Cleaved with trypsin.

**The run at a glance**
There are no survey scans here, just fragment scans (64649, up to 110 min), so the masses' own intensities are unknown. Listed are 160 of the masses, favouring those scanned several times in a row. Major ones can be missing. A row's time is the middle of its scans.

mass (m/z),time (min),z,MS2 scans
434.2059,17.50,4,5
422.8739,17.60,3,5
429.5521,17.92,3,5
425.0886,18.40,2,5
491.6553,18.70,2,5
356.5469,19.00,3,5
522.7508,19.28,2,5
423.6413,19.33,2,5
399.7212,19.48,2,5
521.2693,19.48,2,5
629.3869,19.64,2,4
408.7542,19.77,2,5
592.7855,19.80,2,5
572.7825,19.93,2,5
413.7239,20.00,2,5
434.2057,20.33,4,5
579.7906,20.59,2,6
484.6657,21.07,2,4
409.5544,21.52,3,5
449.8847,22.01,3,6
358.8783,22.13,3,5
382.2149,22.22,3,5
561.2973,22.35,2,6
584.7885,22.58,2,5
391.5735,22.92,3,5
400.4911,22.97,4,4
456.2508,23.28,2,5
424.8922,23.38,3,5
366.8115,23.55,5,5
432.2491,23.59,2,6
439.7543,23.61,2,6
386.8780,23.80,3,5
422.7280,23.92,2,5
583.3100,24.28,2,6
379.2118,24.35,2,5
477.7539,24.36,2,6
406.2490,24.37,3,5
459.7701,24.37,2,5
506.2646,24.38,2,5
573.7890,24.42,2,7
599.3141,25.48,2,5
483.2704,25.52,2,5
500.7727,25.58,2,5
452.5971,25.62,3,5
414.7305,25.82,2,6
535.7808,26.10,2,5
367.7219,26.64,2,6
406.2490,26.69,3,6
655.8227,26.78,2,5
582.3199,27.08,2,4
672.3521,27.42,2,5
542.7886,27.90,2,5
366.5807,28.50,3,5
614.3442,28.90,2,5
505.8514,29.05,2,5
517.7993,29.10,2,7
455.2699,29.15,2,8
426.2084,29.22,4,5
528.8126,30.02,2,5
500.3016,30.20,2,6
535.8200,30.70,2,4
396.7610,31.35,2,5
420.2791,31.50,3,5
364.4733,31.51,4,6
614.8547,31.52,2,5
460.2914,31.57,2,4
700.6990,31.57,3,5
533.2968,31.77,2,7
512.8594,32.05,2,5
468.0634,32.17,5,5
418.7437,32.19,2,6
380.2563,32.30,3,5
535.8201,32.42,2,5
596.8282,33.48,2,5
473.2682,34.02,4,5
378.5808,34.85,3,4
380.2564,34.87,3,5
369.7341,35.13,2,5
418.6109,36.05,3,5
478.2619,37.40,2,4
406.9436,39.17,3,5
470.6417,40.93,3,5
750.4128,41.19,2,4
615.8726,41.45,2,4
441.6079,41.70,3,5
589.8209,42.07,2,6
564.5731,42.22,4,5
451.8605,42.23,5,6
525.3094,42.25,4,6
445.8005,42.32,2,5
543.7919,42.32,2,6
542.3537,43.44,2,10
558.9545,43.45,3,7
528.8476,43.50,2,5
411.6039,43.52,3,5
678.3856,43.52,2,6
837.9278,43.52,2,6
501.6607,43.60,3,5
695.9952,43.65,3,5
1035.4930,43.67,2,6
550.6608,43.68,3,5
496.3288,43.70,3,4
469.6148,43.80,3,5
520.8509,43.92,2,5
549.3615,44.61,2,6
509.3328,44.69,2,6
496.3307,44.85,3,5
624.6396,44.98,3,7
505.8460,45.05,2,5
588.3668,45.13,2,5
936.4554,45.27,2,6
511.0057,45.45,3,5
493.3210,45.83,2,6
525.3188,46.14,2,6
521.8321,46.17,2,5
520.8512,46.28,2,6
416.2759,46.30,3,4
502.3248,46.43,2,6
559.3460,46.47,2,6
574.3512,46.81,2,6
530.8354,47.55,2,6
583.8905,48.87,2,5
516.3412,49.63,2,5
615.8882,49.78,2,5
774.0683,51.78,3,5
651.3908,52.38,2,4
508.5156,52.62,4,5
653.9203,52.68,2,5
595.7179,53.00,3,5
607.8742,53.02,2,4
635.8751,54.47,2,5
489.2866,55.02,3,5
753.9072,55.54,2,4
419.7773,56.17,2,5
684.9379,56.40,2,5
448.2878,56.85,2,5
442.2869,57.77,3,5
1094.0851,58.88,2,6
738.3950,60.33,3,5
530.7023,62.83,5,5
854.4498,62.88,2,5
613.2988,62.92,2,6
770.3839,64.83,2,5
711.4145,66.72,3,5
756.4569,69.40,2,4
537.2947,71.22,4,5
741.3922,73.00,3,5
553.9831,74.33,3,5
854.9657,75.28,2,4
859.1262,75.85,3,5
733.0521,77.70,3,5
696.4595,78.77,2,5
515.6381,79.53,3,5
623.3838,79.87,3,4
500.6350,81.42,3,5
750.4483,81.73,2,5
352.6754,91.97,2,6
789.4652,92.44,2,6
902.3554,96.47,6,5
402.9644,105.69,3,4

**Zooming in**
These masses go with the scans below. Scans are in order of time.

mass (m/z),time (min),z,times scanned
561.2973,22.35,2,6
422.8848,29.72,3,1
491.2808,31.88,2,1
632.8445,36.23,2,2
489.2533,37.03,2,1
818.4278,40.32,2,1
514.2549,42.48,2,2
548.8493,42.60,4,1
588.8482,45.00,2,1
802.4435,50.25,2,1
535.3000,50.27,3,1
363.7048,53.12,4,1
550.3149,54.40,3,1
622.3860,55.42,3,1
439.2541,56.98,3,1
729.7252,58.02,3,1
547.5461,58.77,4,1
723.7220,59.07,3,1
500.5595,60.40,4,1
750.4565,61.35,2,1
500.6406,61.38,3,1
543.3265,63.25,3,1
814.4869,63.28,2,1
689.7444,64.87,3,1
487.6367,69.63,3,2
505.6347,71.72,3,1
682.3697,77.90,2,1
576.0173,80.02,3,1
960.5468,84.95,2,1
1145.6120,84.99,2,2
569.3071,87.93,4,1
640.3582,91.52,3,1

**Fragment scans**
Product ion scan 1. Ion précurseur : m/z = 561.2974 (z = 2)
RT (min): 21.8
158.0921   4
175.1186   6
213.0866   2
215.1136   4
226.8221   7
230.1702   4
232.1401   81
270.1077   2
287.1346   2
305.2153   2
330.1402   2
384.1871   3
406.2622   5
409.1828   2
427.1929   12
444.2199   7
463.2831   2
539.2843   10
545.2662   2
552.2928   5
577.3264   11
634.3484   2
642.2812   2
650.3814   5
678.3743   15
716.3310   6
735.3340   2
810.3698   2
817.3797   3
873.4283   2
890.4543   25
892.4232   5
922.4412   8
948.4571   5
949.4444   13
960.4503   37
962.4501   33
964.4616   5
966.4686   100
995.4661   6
Rank 1: (tmtpro)-TGNTPDGR
Estimated confidence: 99%
Explained peaks: y1-NH3 at 158.0921 | y1 at 175.1186 | internal-PD at 213.0866 | y2-NH3 at 215.1136 | y2 at 232.1401 | internal-PDG at 270.1077 | intact tag at 305.2153 | y3-NH3 at 330.1402 | b1 at 406.2622 | y4-NH3 at 427.1929 | y4 at 444.2199 | b2 at 463.2831 | y5 at 545.2662 | prec-H2O(2+) at 552.2928 | b3 at 577.3264 | y6-NH3 at 642.2812 | a4 at 650.3814 | b4 at 678.3743 | y7 at 716.3310 | b6-NH3 at 873.4283 | b6 at 890.4543

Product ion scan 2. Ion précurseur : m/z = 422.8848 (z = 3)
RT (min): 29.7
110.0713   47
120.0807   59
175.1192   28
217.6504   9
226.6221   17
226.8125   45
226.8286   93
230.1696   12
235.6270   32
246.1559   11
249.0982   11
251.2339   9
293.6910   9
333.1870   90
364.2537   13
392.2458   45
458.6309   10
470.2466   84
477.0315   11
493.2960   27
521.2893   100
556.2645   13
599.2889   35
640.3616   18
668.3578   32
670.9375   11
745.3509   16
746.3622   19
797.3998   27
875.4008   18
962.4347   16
Rank 1: (tmtpro)-SEFEHSAR
Estimated confidence: 99%
Explained peaks: H immonium at 110.0713 | F immonium at 120.0807 | y1 at 175.1192 | y4-H2O(2+) at 226.6221 | y4(2+) at 235.6270 | y2 at 246.1559 | y3 at 333.1870 | a1 at 364.2537 | b1 at 392.2458 | y4 at 470.2466 | a2 at 493.2960 | b2 at 521.2893 | y5 at 599.2889 | a3 at 640.3616 | b3 at 668.3578 | y6 at 746.3622 | b4 at 797.3998 | y7 at 875.4008

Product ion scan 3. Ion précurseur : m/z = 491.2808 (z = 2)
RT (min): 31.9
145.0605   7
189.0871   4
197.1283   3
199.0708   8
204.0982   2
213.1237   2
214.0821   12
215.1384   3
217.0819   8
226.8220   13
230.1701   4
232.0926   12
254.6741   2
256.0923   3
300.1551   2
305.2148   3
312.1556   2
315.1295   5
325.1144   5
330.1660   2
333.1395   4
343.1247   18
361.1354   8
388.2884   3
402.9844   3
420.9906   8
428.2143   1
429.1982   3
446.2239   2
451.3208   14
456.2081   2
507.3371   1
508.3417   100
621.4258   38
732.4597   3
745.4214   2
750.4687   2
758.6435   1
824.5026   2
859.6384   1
Rank 1: SGSELGK(tmtpro)
Estimated confidence: 99%
Explained peaks: b2 at 145.0605 | internal-SE-CO at 189.0871 | internal-SE-H2O at 199.0708 | a3 at 204.0982 | b3-H2O at 214.0821 | internal-SE at 217.0819 | b3 at 232.0926 | internal-ELG at 300.1551 | intact tag at 305.2148 | internal-SEL-H2O at 312.1556 | internal-SEL at 330.1660 | a4 at 333.1395 | b4-H2O at 343.1247 | b4 at 361.1354 | y1 at 451.3208 | b5-H2O at 456.2081 | y2 at 508.3417 | y3 at 621.4258 | y4-H2O at 732.4597 | y4 at 750.4687

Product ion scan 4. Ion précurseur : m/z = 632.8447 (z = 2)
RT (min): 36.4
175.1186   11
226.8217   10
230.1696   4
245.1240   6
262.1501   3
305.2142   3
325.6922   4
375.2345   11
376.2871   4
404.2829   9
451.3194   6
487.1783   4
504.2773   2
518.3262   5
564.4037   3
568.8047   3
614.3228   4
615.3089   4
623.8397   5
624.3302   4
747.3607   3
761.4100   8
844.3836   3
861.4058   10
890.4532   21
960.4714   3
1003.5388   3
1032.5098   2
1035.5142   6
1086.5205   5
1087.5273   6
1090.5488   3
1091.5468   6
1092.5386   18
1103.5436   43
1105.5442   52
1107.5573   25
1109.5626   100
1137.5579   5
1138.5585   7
Rank 1: (tmtpro)-VNDQEISR
Estimated confidence: 99%
Explained peaks: y1 at 175.1186 | y2-NH3 at 245.1240 | y2 at 262.1501 | intact tag at 305.2142 | y3 at 375.2345 | a1 at 376.2871 | b1 at 404.2829 | internal-NDQE at 487.1783 | y4 at 504.2773 | b2 at 518.3262 | y5-H2O at 614.3228 | y5-NH3 at 615.3089 | prec-H2O(2+) at 623.8397 | prec-NH3(2+) at 624.3302 | y6 at 747.3607 | b4 at 761.4100 | y7-NH3 at 844.3836 | y7 at 861.4058 | b5 at 890.4532 | b6 at 1003.5388

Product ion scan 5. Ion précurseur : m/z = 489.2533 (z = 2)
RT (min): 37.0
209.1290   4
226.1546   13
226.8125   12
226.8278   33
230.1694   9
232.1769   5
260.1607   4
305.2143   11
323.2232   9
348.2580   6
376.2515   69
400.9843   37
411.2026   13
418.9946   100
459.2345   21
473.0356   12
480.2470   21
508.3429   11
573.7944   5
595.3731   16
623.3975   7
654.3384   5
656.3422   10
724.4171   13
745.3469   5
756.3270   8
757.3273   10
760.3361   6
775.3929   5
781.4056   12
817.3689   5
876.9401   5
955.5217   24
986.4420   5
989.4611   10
Rank 1: none found

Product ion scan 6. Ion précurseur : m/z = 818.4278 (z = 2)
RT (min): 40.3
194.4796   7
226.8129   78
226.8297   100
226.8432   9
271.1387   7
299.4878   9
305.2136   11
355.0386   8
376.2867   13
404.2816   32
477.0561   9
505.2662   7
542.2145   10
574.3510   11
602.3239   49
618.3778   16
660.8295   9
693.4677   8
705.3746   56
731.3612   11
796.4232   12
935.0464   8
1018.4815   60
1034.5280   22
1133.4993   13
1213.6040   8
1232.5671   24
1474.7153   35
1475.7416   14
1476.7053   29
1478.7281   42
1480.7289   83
Rank 1: (tmtpro)-VVDTGEEPQTTR
Estimated confidence: 99%
Explained peaks: intact tag at 305.2136 | a1 at 376.2867 | b1 at 404.2816 | y4 at 505.2662 | y5 at 602.3239 | b3 at 618.3778 | y6 at 731.3612 | y9 at 1018.4815 | b7 at 1034.5280 | y10 at 1133.4993 | y11 at 1232.5671

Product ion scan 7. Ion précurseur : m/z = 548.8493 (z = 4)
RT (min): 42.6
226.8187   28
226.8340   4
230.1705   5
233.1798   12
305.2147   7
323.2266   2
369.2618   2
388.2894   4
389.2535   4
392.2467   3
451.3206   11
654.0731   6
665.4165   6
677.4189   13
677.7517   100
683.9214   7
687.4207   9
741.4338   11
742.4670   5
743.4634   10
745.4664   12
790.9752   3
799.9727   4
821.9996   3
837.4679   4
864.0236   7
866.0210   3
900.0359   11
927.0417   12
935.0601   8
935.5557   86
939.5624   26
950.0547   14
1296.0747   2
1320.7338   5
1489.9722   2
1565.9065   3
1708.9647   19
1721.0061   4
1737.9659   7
Rank 1: (tmtpro)-SVK(tmtpro)K(tmtpro)GDDVK(tmtpro)
Estimated confidence: 90%
Explained peaks: intact tag at 305.2147 | b1 at 392.2467 | y1 at 451.3206 | y3 at 665.4165 | b7(2+) at 821.9996 | y5 at 837.4679

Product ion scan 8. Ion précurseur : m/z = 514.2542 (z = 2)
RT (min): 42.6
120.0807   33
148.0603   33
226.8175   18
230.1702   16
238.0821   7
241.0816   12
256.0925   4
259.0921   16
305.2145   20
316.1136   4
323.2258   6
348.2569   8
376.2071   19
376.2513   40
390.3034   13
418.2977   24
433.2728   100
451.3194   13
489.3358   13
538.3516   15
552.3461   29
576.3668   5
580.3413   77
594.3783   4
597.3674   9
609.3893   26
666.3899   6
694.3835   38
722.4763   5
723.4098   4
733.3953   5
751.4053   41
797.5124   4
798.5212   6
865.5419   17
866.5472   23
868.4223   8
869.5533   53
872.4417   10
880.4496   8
Rank 1: (tmtpro)-AGFNGEE
Estimated confidence: 90%
Explained peaks: F immonium at 120.0807 | y1 at 148.0603 | y2-H2O at 259.0921 | intact tag at 305.2145 | y3-H2O at 316.1136 | a1 at 348.2569 | b1 at 376.2513 | b2 at 433.2728 | a3 at 552.3461 | b3 at 580.3413 | a4 at 666.3899 | b4 at 694.3835 | a5 at 723.4098 | b5-H2O at 733.3953 | b5 at 751.4053 | b6 at 880.4496

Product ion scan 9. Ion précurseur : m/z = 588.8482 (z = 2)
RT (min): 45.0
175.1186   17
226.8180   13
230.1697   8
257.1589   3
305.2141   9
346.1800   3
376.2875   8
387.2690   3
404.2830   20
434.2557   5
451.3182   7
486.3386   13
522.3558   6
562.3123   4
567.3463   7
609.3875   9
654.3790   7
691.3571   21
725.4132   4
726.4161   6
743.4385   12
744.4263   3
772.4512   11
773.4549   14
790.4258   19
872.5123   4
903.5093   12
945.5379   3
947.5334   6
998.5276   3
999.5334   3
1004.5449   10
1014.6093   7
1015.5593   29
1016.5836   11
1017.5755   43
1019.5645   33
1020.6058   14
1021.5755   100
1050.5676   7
Rank 1: (tmtpro)-EQEVLVR
Estimated confidence: 99%
Explained peaks: y1 at 175.1186 | y2-NH3 at 257.1589 | intact tag at 305.2141 | y3 at 387.2690 | b1 at 434.2557 | y4 at 486.3386 | b2 at 562.3123 | b3 at 691.3571 | y6-NH3 at 726.4161 | y6 at 743.4385 | b4 at 790.4258 | b5 at 903.5093

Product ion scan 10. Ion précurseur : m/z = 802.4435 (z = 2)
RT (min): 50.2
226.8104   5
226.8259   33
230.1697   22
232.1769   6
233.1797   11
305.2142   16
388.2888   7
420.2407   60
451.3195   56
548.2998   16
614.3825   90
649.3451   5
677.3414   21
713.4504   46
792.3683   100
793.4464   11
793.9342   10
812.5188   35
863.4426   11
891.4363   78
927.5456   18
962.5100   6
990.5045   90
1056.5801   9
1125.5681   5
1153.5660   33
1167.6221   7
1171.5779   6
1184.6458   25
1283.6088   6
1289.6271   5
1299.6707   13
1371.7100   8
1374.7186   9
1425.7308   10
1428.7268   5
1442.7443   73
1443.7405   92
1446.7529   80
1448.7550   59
Rank 1: (tmtpro)-DQEDVVYK(tmtpro)
Estimated confidence: 99%
Explained peaks: intact tag at 305.2142 | b1 at 420.2407 | y1 at 451.3195 | b2 at 548.2998 | y2 at 614.3825 | a3 at 649.3451 | b3 at 677.3414 | y3 at 713.4504 | b4 at 792.3683 | prec-NH3(2+) at 793.9342 | y4 at 812.5188 | a5 at 863.4426 | b5 at 891.4363 | y5 at 927.5456 | a6 at 962.5100 | b6 at 990.5045 | y6 at 1056.5801 | a7 at 1125.5681 | b7 at 1153.5660 | y7-NH3 at 1167.6221 | y7 at 1184.6458

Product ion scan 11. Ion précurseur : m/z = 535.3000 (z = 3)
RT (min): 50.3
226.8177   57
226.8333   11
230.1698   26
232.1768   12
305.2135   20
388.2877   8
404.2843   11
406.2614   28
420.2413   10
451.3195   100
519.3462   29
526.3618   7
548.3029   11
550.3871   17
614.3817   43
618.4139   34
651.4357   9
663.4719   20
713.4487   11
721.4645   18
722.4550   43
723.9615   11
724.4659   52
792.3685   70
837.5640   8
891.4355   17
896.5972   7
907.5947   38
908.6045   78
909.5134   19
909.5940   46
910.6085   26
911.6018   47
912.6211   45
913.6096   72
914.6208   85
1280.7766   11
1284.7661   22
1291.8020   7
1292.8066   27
The same neutral mass as scan 10, in a different charge state and at about the same time. The peaks in common include scan 10's b1, b2, b4, b5, y1, y2 and y3.
Rank 1: (tmtpro)-DQEDVVYK(tmtpro)
Estimated confidence: 99%
Explained peaks: intact tag at 305.2135 | b1 at 420.2413 | y1 at 451.3195 | b2 at 548.3029 | y2 at 614.3817 | y3 at 713.4487 | b4 at 792.3685 | b5 at 891.4355

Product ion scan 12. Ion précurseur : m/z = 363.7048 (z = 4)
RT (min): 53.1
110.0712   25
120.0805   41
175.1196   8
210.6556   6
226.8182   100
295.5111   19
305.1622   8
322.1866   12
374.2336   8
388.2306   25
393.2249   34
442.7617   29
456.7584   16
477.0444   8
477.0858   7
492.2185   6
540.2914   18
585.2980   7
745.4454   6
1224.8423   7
Rank 1: (tmtpro)-RWQHFAFR
Estimated confidence: 98%
Explained peaks: H immonium at 110.0712 | F immonium at 120.0805 | y1 at 175.1196 | y2-NH3 at 305.1622 | y2 at 322.1866 | b3(2+) at 388.2306 | y3 at 393.2249 | b4(2+) at 456.7584 | y4 at 540.2914

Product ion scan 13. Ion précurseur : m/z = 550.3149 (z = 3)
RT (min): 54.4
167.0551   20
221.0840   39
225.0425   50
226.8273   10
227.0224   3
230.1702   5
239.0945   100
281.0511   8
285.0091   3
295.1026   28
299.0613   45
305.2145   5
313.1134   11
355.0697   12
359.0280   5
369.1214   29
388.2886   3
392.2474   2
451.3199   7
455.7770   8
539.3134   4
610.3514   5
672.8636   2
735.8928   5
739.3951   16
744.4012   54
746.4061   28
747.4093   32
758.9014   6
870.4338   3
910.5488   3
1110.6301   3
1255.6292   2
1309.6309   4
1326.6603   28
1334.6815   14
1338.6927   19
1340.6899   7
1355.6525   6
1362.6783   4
Rank 1: (tmtpro)-SFAEMATK(tmtpro)R
Estimated confidence: 90%
Explained peaks: intact tag at 305.2145 | b1 at 392.2474 | y5(2+) at 455.7770 | b2 at 539.3134 | b3 at 610.3514 | b4 at 739.3951 | b5 at 870.4338 | y5 at 910.5488 | y7 at 1110.6301

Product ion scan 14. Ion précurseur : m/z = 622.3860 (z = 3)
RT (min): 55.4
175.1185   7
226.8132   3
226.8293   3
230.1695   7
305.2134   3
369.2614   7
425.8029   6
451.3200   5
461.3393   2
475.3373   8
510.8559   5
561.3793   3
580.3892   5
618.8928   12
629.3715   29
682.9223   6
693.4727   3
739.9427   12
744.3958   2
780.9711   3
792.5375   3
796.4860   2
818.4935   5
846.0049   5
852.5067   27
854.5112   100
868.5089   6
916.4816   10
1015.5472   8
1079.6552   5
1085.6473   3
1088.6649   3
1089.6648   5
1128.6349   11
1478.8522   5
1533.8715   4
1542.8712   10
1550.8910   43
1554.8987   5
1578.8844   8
Rank 1: (tmtpro)-K(tmtpro)LVATDQNLVR
Estimated confidence: 99%
Explained peaks: y1 at 175.1185 | intact tag at 305.2134 | b1(2+) at 369.2614 | b2(2+) at 425.8029 | b3(2+) at 475.3373 | b4(2+) at 510.8559 | b5(2+) at 561.3793 | b6(2+) at 618.8928 | y5 at 629.3715 | b7(2+) at 682.9223 | b8(2+) at 739.9427 | y6 at 744.3958 | b9(2+) at 796.4860 | y8 at 916.4816 | y9 at 1015.5472 | y10 at 1128.6349

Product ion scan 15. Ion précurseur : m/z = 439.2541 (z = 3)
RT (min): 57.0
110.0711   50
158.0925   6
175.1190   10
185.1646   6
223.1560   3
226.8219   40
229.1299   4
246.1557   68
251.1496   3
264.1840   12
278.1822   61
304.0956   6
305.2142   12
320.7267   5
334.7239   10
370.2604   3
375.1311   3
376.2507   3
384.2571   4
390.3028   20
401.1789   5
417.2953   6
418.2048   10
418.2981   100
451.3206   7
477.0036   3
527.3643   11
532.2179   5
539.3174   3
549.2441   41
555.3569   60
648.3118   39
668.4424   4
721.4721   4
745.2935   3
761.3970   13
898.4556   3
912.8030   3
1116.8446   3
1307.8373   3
Rank 1: (tmtpro)-IHLVMGDAR
Estimated confidence: 99%
Explained peaks: H immonium at 110.0711 | y1-NH3 at 158.0925 | y1 at 175.1190 | internal-HL-CO at 223.1560 | y2-NH3 at 229.1299 | y2 at 246.1557 | internal-HL at 251.1496 | b2(2+) at 278.1822 | internal-MGD at 304.0956 | intact tag at 305.2142 | b3(2+) at 334.7239 | internal-MGDA at 375.1311 | b4(2+) at 384.2571 | a1 at 390.3028 | y4-NH3 at 401.1789 | y4 at 418.2048 | b1 at 418.2981 | a2 at 527.3643 | y5-NH3 at 532.2179 | y5 at 549.2441 | b2 at 555.3569 | y6 at 648.3118 | b3 at 668.4424 | y7 at 761.3970 | y8 at 898.4556

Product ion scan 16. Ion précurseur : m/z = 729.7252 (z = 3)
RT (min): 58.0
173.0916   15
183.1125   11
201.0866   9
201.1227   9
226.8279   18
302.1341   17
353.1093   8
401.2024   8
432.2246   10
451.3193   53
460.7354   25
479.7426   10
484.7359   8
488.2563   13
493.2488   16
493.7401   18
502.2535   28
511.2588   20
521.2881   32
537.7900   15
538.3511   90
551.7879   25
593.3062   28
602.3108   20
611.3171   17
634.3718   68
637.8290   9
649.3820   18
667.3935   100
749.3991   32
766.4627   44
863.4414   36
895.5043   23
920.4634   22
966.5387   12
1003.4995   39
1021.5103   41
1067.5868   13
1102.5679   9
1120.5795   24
Rank 1: (tmtpro)-SELDNGTVTAEVESK(tmtpro)
Estimated confidence: 99%
Explained peaks: internal-TA at 173.0916 | internal-TV-H2O at 183.1125 | internal-AE at 201.0866 | internal-TV at 201.1227 | internal-TAE at 302.1341 | internal-VTAE at 401.2024 | y1 at 451.3193 | b2 at 521.2881 | y2 at 538.3511 | b3 at 634.3718 | y3-H2O at 649.3820 | y3 at 667.3935 | b4 at 749.3991 | y4 at 766.4627 | b5 at 863.4414 | y5 at 895.5043 | b6 at 920.4634 | y6 at 966.5387 | b7-H2O at 1003.4995 | b7 at 1021.5103 | y7 at 1067.5868 | b8-H2O at 1102.5679 | b8 at 1120.5795

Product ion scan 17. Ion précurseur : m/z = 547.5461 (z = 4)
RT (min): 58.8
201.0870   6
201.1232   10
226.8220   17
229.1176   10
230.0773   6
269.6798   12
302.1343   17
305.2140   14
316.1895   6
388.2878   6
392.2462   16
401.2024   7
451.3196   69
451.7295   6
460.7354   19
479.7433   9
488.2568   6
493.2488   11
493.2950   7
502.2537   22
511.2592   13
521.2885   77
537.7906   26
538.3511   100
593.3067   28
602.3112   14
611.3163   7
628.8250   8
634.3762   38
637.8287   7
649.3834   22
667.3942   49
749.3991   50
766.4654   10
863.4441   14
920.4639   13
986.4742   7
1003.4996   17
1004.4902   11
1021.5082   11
The same neutral mass as scan 16, at another charge. Shared peaks include scan 16's b4, b5, b6, b7, y1, y2, y3 and y4.
Rank 1: (tmtpro)-SELDNGTVTAEVESK(tmtpro)
Estimated confidence: 99%
Explained peaks: internal-AE at 201.0870 | internal-TV at 201.1232 | internal-LD at 229.1176 | internal-DN at 230.0773 | y2(2+) at 269.6798 | internal-TAE at 302.1343 | intact tag at 305.2140 | b1 at 392.2462 | internal-VTAE at 401.2024 | y1 at 451.3196 | a2 at 493.2950 | b2 at 521.2885 | y2 at 538.3511 | b3 at 634.3762 | y3-H2O at 649.3834 | y3 at 667.3942 | b4 at 749.3991 | y4 at 766.4654 | b5 at 863.4441 | b6 at 920.4639 | b7-H2O at 1003.4996 | b7-NH3 at 1004.4902 | b7 at 1021.5082

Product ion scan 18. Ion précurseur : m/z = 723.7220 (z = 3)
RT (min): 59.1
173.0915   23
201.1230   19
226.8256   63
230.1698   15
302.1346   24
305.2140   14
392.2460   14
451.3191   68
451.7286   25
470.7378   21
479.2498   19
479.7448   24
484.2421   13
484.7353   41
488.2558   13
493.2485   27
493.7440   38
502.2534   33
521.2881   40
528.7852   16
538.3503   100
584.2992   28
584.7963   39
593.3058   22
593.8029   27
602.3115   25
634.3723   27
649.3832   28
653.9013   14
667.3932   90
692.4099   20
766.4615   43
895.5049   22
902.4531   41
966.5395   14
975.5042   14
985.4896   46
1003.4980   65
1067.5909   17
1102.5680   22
Relative to scan 16, this peptide measures about 18.01 Da lighter. Recurring here: that scan's b3, y1, y2, y3, y4, y5, y6 and y7. Shifted by that mass: scan 16's b6 to 902.4531, b7 to 1003.4980, b8 to 1102.5680.
Rank 1: (tmtpro)-SELD(-h2o)NGTVTAEVESK(tmtpro)
Estimated confidence: 85%
Explained peaks: internal-TA at 173.0915 | internal-TV at 201.1230 | internal-TAE at 302.1346 | intact tag at 305.2140 | b1 at 392.2460 | y1 at 451.3191 | b2 at 521.2881 | y2 at 538.3503 | y14(3+) at 593.3058 | b3 at 634.3723 | y3-H2O at 649.3832 | y3 at 667.3932 | y4 at 766.4615 | y5 at 895.5049 | b6 at 902.4531 | y6 at 966.5395 | a7 at 975.5042 | b7-H2O at 985.4896 | b7 at 1003.4980 | y7 at 1067.5909 | b8 at 1102.5680

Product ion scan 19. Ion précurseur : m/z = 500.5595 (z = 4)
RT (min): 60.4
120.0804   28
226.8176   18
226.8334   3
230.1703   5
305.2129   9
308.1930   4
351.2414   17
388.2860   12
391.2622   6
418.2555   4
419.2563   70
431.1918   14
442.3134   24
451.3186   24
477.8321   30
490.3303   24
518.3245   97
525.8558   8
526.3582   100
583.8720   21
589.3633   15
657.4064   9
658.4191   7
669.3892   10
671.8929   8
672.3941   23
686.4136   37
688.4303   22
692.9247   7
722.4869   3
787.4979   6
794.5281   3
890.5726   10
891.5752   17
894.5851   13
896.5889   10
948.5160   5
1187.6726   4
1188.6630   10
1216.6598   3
Rank 1: (tmtpro)-NVPAFDPAK(tmtpro)K(tmtpro)
Estimated confidence: 99%
Explained peaks: F immonium at 120.0804 | intact tag at 305.2129 | y4(3+) at 351.2414 | a1 at 391.2622 | b1 at 419.2563 | internal-PAFD at 431.1918 | y2(2+) at 442.3134 | y1 at 451.3186 | y3(2+) at 477.8321 | a2 at 490.3303 | b2 at 518.3245 | y4(2+) at 526.3582 | y5(2+) at 583.8720 | y6(2+) at 657.4064 | a4 at 658.4191 | b4-NH3 at 669.3892 | b4 at 686.4136 | y7(2+) at 692.9247 | b6 at 948.5160

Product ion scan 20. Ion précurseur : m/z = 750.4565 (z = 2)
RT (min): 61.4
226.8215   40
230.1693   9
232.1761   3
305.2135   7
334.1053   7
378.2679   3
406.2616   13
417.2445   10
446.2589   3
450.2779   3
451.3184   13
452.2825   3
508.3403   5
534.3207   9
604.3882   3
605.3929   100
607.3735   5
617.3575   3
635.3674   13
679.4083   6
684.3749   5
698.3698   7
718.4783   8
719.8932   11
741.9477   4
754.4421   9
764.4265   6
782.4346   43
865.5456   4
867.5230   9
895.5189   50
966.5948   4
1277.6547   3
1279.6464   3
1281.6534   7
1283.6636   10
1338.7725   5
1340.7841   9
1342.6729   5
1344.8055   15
Rank 1: (tmtpro)-TQTFIPGK(tmtpro)
Estimated confidence: 99%
Explained peaks: intact tag at 305.2135 | a1 at 378.2679 | b1 at 406.2616 | y1 at 451.3184 | y2 at 508.3403 | b2 at 534.3207 | y3 at 605.3929 | a3 at 607.3735 | b3-H2O at 617.3575 | b3 at 635.3674 | y4 at 718.4783 | prec-NH3(2+) at 741.9477 | a4 at 754.4421 | b4-H2O at 764.4265 | b4 at 782.4346 | y5 at 865.5456 | a5 at 867.5230 | b5 at 895.5189 | y6 at 966.5948

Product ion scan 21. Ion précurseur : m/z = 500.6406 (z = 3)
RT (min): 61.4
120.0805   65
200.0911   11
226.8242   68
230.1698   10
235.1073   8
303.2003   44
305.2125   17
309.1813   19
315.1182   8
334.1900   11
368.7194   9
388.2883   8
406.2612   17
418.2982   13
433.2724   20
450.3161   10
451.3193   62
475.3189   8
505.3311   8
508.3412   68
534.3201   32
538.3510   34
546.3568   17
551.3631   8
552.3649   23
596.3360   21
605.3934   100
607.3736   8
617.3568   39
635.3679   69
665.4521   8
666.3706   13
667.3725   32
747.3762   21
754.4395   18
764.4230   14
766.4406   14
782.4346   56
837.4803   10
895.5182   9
Same neutral mass as scan 20, in a different charge state and at about the same time. Recurring here: scan 20's b1, b2, b3, b4, b5, y1, y2 and y3.
Rank 1: (tmtpro)-TQTFIPGK(tmtpro)
Estimated confidence: 99%
Explained peaks: F immonium at 120.0805 | y3(2+) at 303.2003 | intact tag at 305.2125 | b1 at 406.2612 | y5(2+) at 433.2724 | y1 at 451.3193 | y2 at 508.3412 | b2 at 534.3201 | y3 at 605.3934 | a3 at 607.3736 | b3-H2O at 617.3568 | b3 at 635.3679 | a4 at 754.4395 | b4-H2O at 764.4230 | b4 at 782.4346 | b5 at 895.5182

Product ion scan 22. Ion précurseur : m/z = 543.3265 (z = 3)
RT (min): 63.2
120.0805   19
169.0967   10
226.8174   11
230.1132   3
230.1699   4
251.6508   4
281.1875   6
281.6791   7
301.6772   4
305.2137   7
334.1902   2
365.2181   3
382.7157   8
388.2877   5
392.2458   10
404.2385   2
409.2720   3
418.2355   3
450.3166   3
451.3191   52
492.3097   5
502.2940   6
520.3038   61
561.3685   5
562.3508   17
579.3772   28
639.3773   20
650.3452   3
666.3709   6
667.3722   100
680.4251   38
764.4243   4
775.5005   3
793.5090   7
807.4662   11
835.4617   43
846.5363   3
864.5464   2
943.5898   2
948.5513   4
Rank 1: (tmtpro)-SQFPALTQK(tmtpro)
Estimated confidence: 99%
Explained peaks: F immonium at 120.0805 | internal-PA at 169.0967 | internal-TQ at 230.1132 | y2-NH3(2+) at 281.6791 | intact tag at 305.2137 | b1 at 392.2458 | y1 at 451.3191 | a2 at 492.3097 | b2-H2O at 502.2940 | b2 at 520.3038 | y2-H2O at 561.3685 | y2-NH3 at 562.3508 | y2 at 579.3772 | a3 at 639.3773 | b3-NH3 at 650.3452 | b3 at 667.3722 | y3 at 680.4251 | b4 at 764.4243 | y4-H2O at 775.5005 | y4 at 793.5090 | a5 at 807.4662 | b5 at 835.4617 | y5-H2O at 846.5363 | y5 at 864.5464 | y6-H2O at 943.5898 | b6 at 948.5513

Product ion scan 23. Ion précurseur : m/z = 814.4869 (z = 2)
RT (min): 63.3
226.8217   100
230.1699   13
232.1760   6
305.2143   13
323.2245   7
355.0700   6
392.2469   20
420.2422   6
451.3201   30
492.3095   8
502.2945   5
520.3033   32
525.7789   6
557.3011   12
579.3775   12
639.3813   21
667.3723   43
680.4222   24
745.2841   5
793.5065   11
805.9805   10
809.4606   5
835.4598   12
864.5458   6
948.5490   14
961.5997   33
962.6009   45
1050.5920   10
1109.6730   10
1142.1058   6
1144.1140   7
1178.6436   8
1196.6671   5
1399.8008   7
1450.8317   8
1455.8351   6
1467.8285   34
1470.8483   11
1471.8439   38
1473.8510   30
Same neutral mass as scan 22, in a different charge state and at about the same time. The peaks in common include scan 22's b3, b5, b6, y1, y2, y3, y4 and y5.
Rank 1: (tmtpro)-SQFPALTQK(tmtpro)
Estimated confidence: 99%
Explained peaks: intact tag at 305.2143 | b1 at 392.2469 | y1 at 451.3201 | a2 at 492.3095 | b2-H2O at 502.2945 | b2 at 520.3033 | y2 at 579.3775 | a3 at 639.3813 | b3 at 667.3723 | y3 at 680.4222 | y4 at 793.5065 | prec-NH3(2+) at 805.9805 | b5 at 835.4598 | y5 at 864.5458 | b6 at 948.5490 | y6 at 961.5997

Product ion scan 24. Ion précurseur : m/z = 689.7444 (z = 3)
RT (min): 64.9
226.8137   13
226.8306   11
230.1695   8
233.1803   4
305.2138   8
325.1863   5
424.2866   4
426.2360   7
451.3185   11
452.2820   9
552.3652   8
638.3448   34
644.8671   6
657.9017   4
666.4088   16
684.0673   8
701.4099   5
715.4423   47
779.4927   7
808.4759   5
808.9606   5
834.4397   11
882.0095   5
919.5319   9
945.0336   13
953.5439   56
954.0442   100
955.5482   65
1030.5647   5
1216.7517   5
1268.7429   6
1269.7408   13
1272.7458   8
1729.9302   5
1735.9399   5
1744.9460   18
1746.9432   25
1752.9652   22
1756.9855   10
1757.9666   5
Rank 1: (tmtpro)-FADGRPVQLINTK(tmtpro)
Estimated confidence: 99%
Explained peaks: intact tag at 305.2138 | internal-PVQ at 325.1863 | a1 at 424.2866 | b5(2+) at 426.2360 | y1 at 451.3185 | b1 at 452.2820 | y2 at 552.3652 | b3 at 638.3448 | b9(2+) at 644.8671 | y3 at 666.4088 | prec-NH3(3+) at 684.0673 | b10(2+) at 701.4099 | y10(2+) at 715.4423 | y4 at 779.4927 | y12(2+) at 808.4759 | b12(2+) at 808.9606 | b5-NH3 at 834.4397 | b7-NH3 at 1030.5647 | y8 at 1216.7517

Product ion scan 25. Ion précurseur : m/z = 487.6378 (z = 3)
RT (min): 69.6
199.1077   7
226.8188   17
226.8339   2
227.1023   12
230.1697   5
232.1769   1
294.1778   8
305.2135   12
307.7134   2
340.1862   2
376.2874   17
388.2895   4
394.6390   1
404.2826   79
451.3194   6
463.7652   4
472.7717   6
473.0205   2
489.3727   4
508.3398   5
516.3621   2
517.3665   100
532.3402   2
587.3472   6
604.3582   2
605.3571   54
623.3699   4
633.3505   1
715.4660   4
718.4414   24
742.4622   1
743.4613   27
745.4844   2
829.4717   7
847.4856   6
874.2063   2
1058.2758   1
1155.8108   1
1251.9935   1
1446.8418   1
Rank 1: (tmtpro)-VLPELN(-nh3)GK(tmtpro)
Estimated confidence: 75%
Explained peaks: internal-PE-CO at 199.1077 | internal-PE at 227.1023 | intact tag at 305.2135 | internal-LPE at 340.1862 | a1 at 376.2874 | b1 at 404.2826 | y1 at 451.3194 | y6-H2O(2+) at 463.7652 | y6(2+) at 472.7717 | a2 at 489.3727 | y2 at 508.3398 | b2 at 517.3665 | y3-H2O at 587.3472 | y3 at 605.3571 | a4 at 715.4660 | y4 at 718.4414 | b4 at 743.4613 | y5-H2O at 829.4717 | y5 at 847.4856

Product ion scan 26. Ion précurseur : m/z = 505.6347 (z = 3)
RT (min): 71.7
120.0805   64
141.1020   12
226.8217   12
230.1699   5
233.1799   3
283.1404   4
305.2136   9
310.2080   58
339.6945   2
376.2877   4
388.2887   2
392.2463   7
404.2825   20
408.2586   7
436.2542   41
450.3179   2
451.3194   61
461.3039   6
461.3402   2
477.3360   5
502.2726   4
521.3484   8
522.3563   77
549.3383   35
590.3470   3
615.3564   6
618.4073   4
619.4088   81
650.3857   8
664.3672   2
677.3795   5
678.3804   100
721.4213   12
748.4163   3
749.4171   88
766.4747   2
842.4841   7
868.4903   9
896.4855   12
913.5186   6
Rank 1: (tmtpro)-MIEAFPAK(tmtpro)
Estimated confidence: 99%
Explained peaks: F immonium at 120.0805 | intact tag at 305.2136 | y3(2+) at 310.2080 | a1 at 408.2586 | b1 at 436.2542 | y1 at 451.3194 | a2 at 521.3484 | y2 at 522.3563 | b2 at 549.3383 | y3 at 619.4088 | a3 at 650.3857 | b3 at 678.3804 | a4 at 721.4213 | b4 at 749.4171 | y4 at 766.4747 | a5 at 868.4903 | b5 at 896.4855

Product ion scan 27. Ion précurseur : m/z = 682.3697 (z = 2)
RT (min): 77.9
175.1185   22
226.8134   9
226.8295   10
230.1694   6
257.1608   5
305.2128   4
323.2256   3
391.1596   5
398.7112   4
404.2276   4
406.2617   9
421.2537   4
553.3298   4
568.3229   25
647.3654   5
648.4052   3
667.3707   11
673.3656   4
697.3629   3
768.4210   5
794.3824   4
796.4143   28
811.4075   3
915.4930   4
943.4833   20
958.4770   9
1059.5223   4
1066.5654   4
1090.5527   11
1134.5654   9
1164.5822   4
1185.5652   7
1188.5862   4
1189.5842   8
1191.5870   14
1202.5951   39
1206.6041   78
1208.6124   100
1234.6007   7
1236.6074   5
Rank 1: (tmtpro)-TFNEFFVR
Estimated confidence: 99%
Explained peaks: y1 at 175.1185 | y2-NH3 at 257.1608 | intact tag at 305.2128 | internal-FNE at 391.1596 | y3-NH3 at 404.2276 | b1 at 406.2617 | y3 at 421.2537 | b2 at 553.3298 | y4 at 568.3229 | b3 at 667.3707 | prec-H2O(2+) at 673.3656 | y5 at 697.3629 | a4 at 768.4210 | y6-NH3 at 794.3824 | b4 at 796.4143 | y6 at 811.4075 | a5 at 915.4930 | b5 at 943.4833 | y7 at 958.4770 | b6 at 1090.5527

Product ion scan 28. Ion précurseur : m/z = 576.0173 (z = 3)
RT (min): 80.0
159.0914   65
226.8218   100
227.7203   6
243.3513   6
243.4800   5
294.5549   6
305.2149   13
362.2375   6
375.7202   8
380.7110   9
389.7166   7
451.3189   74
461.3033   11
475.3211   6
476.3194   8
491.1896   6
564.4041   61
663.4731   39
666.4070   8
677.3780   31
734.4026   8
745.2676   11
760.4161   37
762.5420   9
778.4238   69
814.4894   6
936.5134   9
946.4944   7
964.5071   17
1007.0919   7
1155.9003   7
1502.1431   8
Rank 1: (tmtpro)-GVSETWVVLK(tmtpro)
Estimated confidence: 99%
Explained peaks: W immonium at 159.0914 | intact tag at 305.2149 | b1 at 362.2375 | y1 at 451.3189 | b2 at 461.3033 | y2 at 564.4041 | y3 at 663.4731 | b4 at 677.3780 | b5-H2O at 760.4161 | y4 at 762.5420 | b5 at 778.4238 | a6 at 936.5134 | b6-H2O at 946.4944 | b6 at 964.5071

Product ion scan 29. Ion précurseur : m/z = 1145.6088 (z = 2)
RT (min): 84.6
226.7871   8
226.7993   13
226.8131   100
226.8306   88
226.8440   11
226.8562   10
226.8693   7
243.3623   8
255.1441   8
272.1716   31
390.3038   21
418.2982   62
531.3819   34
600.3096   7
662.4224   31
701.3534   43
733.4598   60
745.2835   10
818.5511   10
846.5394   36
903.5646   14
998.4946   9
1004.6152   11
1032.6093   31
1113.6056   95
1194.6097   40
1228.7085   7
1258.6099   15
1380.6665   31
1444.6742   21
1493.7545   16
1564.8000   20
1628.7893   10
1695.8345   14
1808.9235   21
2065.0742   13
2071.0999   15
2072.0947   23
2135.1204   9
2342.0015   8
Rank 1: (tmtpro)-LLMAIGEPVM(ox)VDTAQEPR
Estimated confidence: 99%
Explained peaks: y2-NH3 at 255.1441 | y2 at 272.1716 | a1 at 390.3038 | b1 at 418.2982 | b2 at 531.3819 | y5 at 600.3096 | b3 at 662.4224 | y6 at 701.3534 | b4 at 733.4598 | a5 at 818.5511 | b5 at 846.5394 | b6 at 903.5646 | y9-CH4SO at 998.4946 | a7 at 1004.6152 | b7 at 1032.6093 | prec-CH4SO(2+) at 1113.6056 | y11-CH4SO at 1194.6097 | y11 at 1258.6099 | y13-CH4SO at 1380.6665 | y13 at 1444.6742 | y14-CH4SO at 1493.7545 | y15-CH4SO at 1564.8000 | y15 at 1628.7893 | y16-CH4SO at 1695.8345 | y17-CH4SO at 1808.9235

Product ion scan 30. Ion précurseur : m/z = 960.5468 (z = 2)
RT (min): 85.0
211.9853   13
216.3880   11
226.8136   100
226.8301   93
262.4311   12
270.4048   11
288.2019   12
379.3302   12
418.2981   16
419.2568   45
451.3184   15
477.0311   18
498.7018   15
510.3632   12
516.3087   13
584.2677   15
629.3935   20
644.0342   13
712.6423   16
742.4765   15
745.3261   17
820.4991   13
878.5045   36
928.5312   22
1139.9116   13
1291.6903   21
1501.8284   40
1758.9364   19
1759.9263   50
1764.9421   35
Rank 1: (tmtpro)-NPLLANDTIGTLAFR
Estimated confidence: 90%
Explained peaks: b1 at 419.2568 | b2 at 516.3087 | b3 at 629.3935 | b4 at 742.4765 | y8 at 878.5045 | y12 at 1291.6903 | y14 at 1501.8284

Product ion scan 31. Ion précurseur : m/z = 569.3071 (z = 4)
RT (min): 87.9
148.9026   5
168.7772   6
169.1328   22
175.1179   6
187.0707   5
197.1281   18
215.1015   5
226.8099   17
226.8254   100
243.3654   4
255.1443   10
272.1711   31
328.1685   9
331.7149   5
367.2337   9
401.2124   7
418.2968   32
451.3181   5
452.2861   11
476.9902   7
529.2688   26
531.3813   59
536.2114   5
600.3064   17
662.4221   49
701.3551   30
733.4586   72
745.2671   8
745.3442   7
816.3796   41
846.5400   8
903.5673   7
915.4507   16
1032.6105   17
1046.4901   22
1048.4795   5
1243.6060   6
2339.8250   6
Relative to scan 29, the neutral mass is about 16.00 Da lighter. The peaks in common include scan 29's b3, b4, b5, b6, b7, y2, y5 and y6.
Rank 1: (tmtpro)-LLMAIGEPVMVDTAQEPR
Estimated confidence: 99%
Explained peaks: internal-PV-CO at 169.1328 | y1 at 175.1179 | internal-GE at 187.0707 | internal-PV at 197.1281 | internal-VD at 215.1015 | y2-NH3 at 255.1443 | y2 at 272.1711 | internal-PVM at 328.1685 | y3 at 401.2124 | b1 at 418.2968 | y4 at 529.2688 | b2 at 531.3813 | y5 at 600.3064 | b3 at 662.4221 | y6 at 701.3551 | b4 at 733.4586 | y7 at 816.3796 | b5 at 846.5400 | b6 at 903.5673 | y8 at 915.4507 | b7 at 1032.6105 | y9 at 1046.4901

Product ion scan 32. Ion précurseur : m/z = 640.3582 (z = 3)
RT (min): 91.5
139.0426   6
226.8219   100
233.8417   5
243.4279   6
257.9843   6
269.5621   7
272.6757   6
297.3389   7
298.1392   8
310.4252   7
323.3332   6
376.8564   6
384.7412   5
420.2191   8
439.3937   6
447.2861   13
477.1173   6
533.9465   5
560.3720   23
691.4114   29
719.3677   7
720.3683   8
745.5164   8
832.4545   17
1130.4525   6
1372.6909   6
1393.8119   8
Rank 1: (tmtpro)-AALMPAEVIDALSSAR
Estimated confidence: 90%
Explained peaks: internal-PAE at 298.1392 | y4 at 420.2191 | b2 at 447.2861 | b3 at 560.3720 | b4 at 691.4114 | y7 at 719.3677 | y8 at 832.4545

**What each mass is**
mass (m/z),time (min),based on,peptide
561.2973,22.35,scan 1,(tmtpro)-TGNTPDGR
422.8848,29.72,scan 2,(tmtpro)-SEFEHSAR
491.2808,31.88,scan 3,SGSELGK(tmtpro)
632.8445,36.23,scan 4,(tmtpro)-VNDQEISR
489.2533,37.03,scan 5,not assigned
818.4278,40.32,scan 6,(tmtpro)-VVDTGEEPQTTR
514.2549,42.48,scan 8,(tmtpro)-AGFNGEE
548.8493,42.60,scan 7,(tmtpro)-SVK(tmtpro)K(tmtpro)GDDVK(tmtpro)
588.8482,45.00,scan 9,(tmtpro)-EQEVLVR
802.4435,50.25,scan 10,(tmtpro)-DQEDVVYK(tmtpro)
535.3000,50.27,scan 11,(tmtpro)-DQEDVVYK(tmtpro)
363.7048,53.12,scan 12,(tmtpro)-RWQHFAFR
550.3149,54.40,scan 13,(tmtpro)-SFAEMATK(tmtpro)R
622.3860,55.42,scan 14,(tmtpro)-K(tmtpro)LVATDQNLVR
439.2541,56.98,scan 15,(tmtpro)-IHLVMGDAR
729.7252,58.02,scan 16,(tmtpro)-SELDNGTVTAEVESK(tmtpro)
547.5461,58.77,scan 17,(tmtpro)-SELDNGTVTAEVESK(tmtpro)
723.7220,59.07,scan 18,(tmtpro)-SELD(-h2o)NGTVTAEVESK(tmtpro)
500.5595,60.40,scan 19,(tmtpro)-NVPAFDPAK(tmtpro)K(tmtpro)
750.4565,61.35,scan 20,(tmtpro)-TQTFIPGK(tmtpro)
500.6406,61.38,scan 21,(tmtpro)-TQTFIPGK(tmtpro)
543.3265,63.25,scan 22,(tmtpro)-SQFPALTQK(tmtpro)
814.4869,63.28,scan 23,(tmtpro)-SQFPALTQK(tmtpro)
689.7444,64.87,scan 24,(tmtpro)-FADGRPVQLINTK(tmtpro)
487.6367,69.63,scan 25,(tmtpro)-VLPELN(-nh3)GK(tmtpro) (uncertain)
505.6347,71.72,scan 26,(tmtpro)-MIEAFPAK(tmtpro)
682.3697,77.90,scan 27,(tmtpro)-TFNEFFVR
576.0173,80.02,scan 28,(tmtpro)-GVSETWVVLK(tmtpro)
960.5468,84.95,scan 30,(tmtpro)-NPLLANDTIGTLAFR
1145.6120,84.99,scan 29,(tmtpro)-LLMAIGEPVM(ox)VDTAQEPR
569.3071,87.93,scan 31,(tmtpro)-LLMAIGEPVMVDTAQEPR
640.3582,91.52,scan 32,(tmtpro)-AALMPAEVIDALSSAR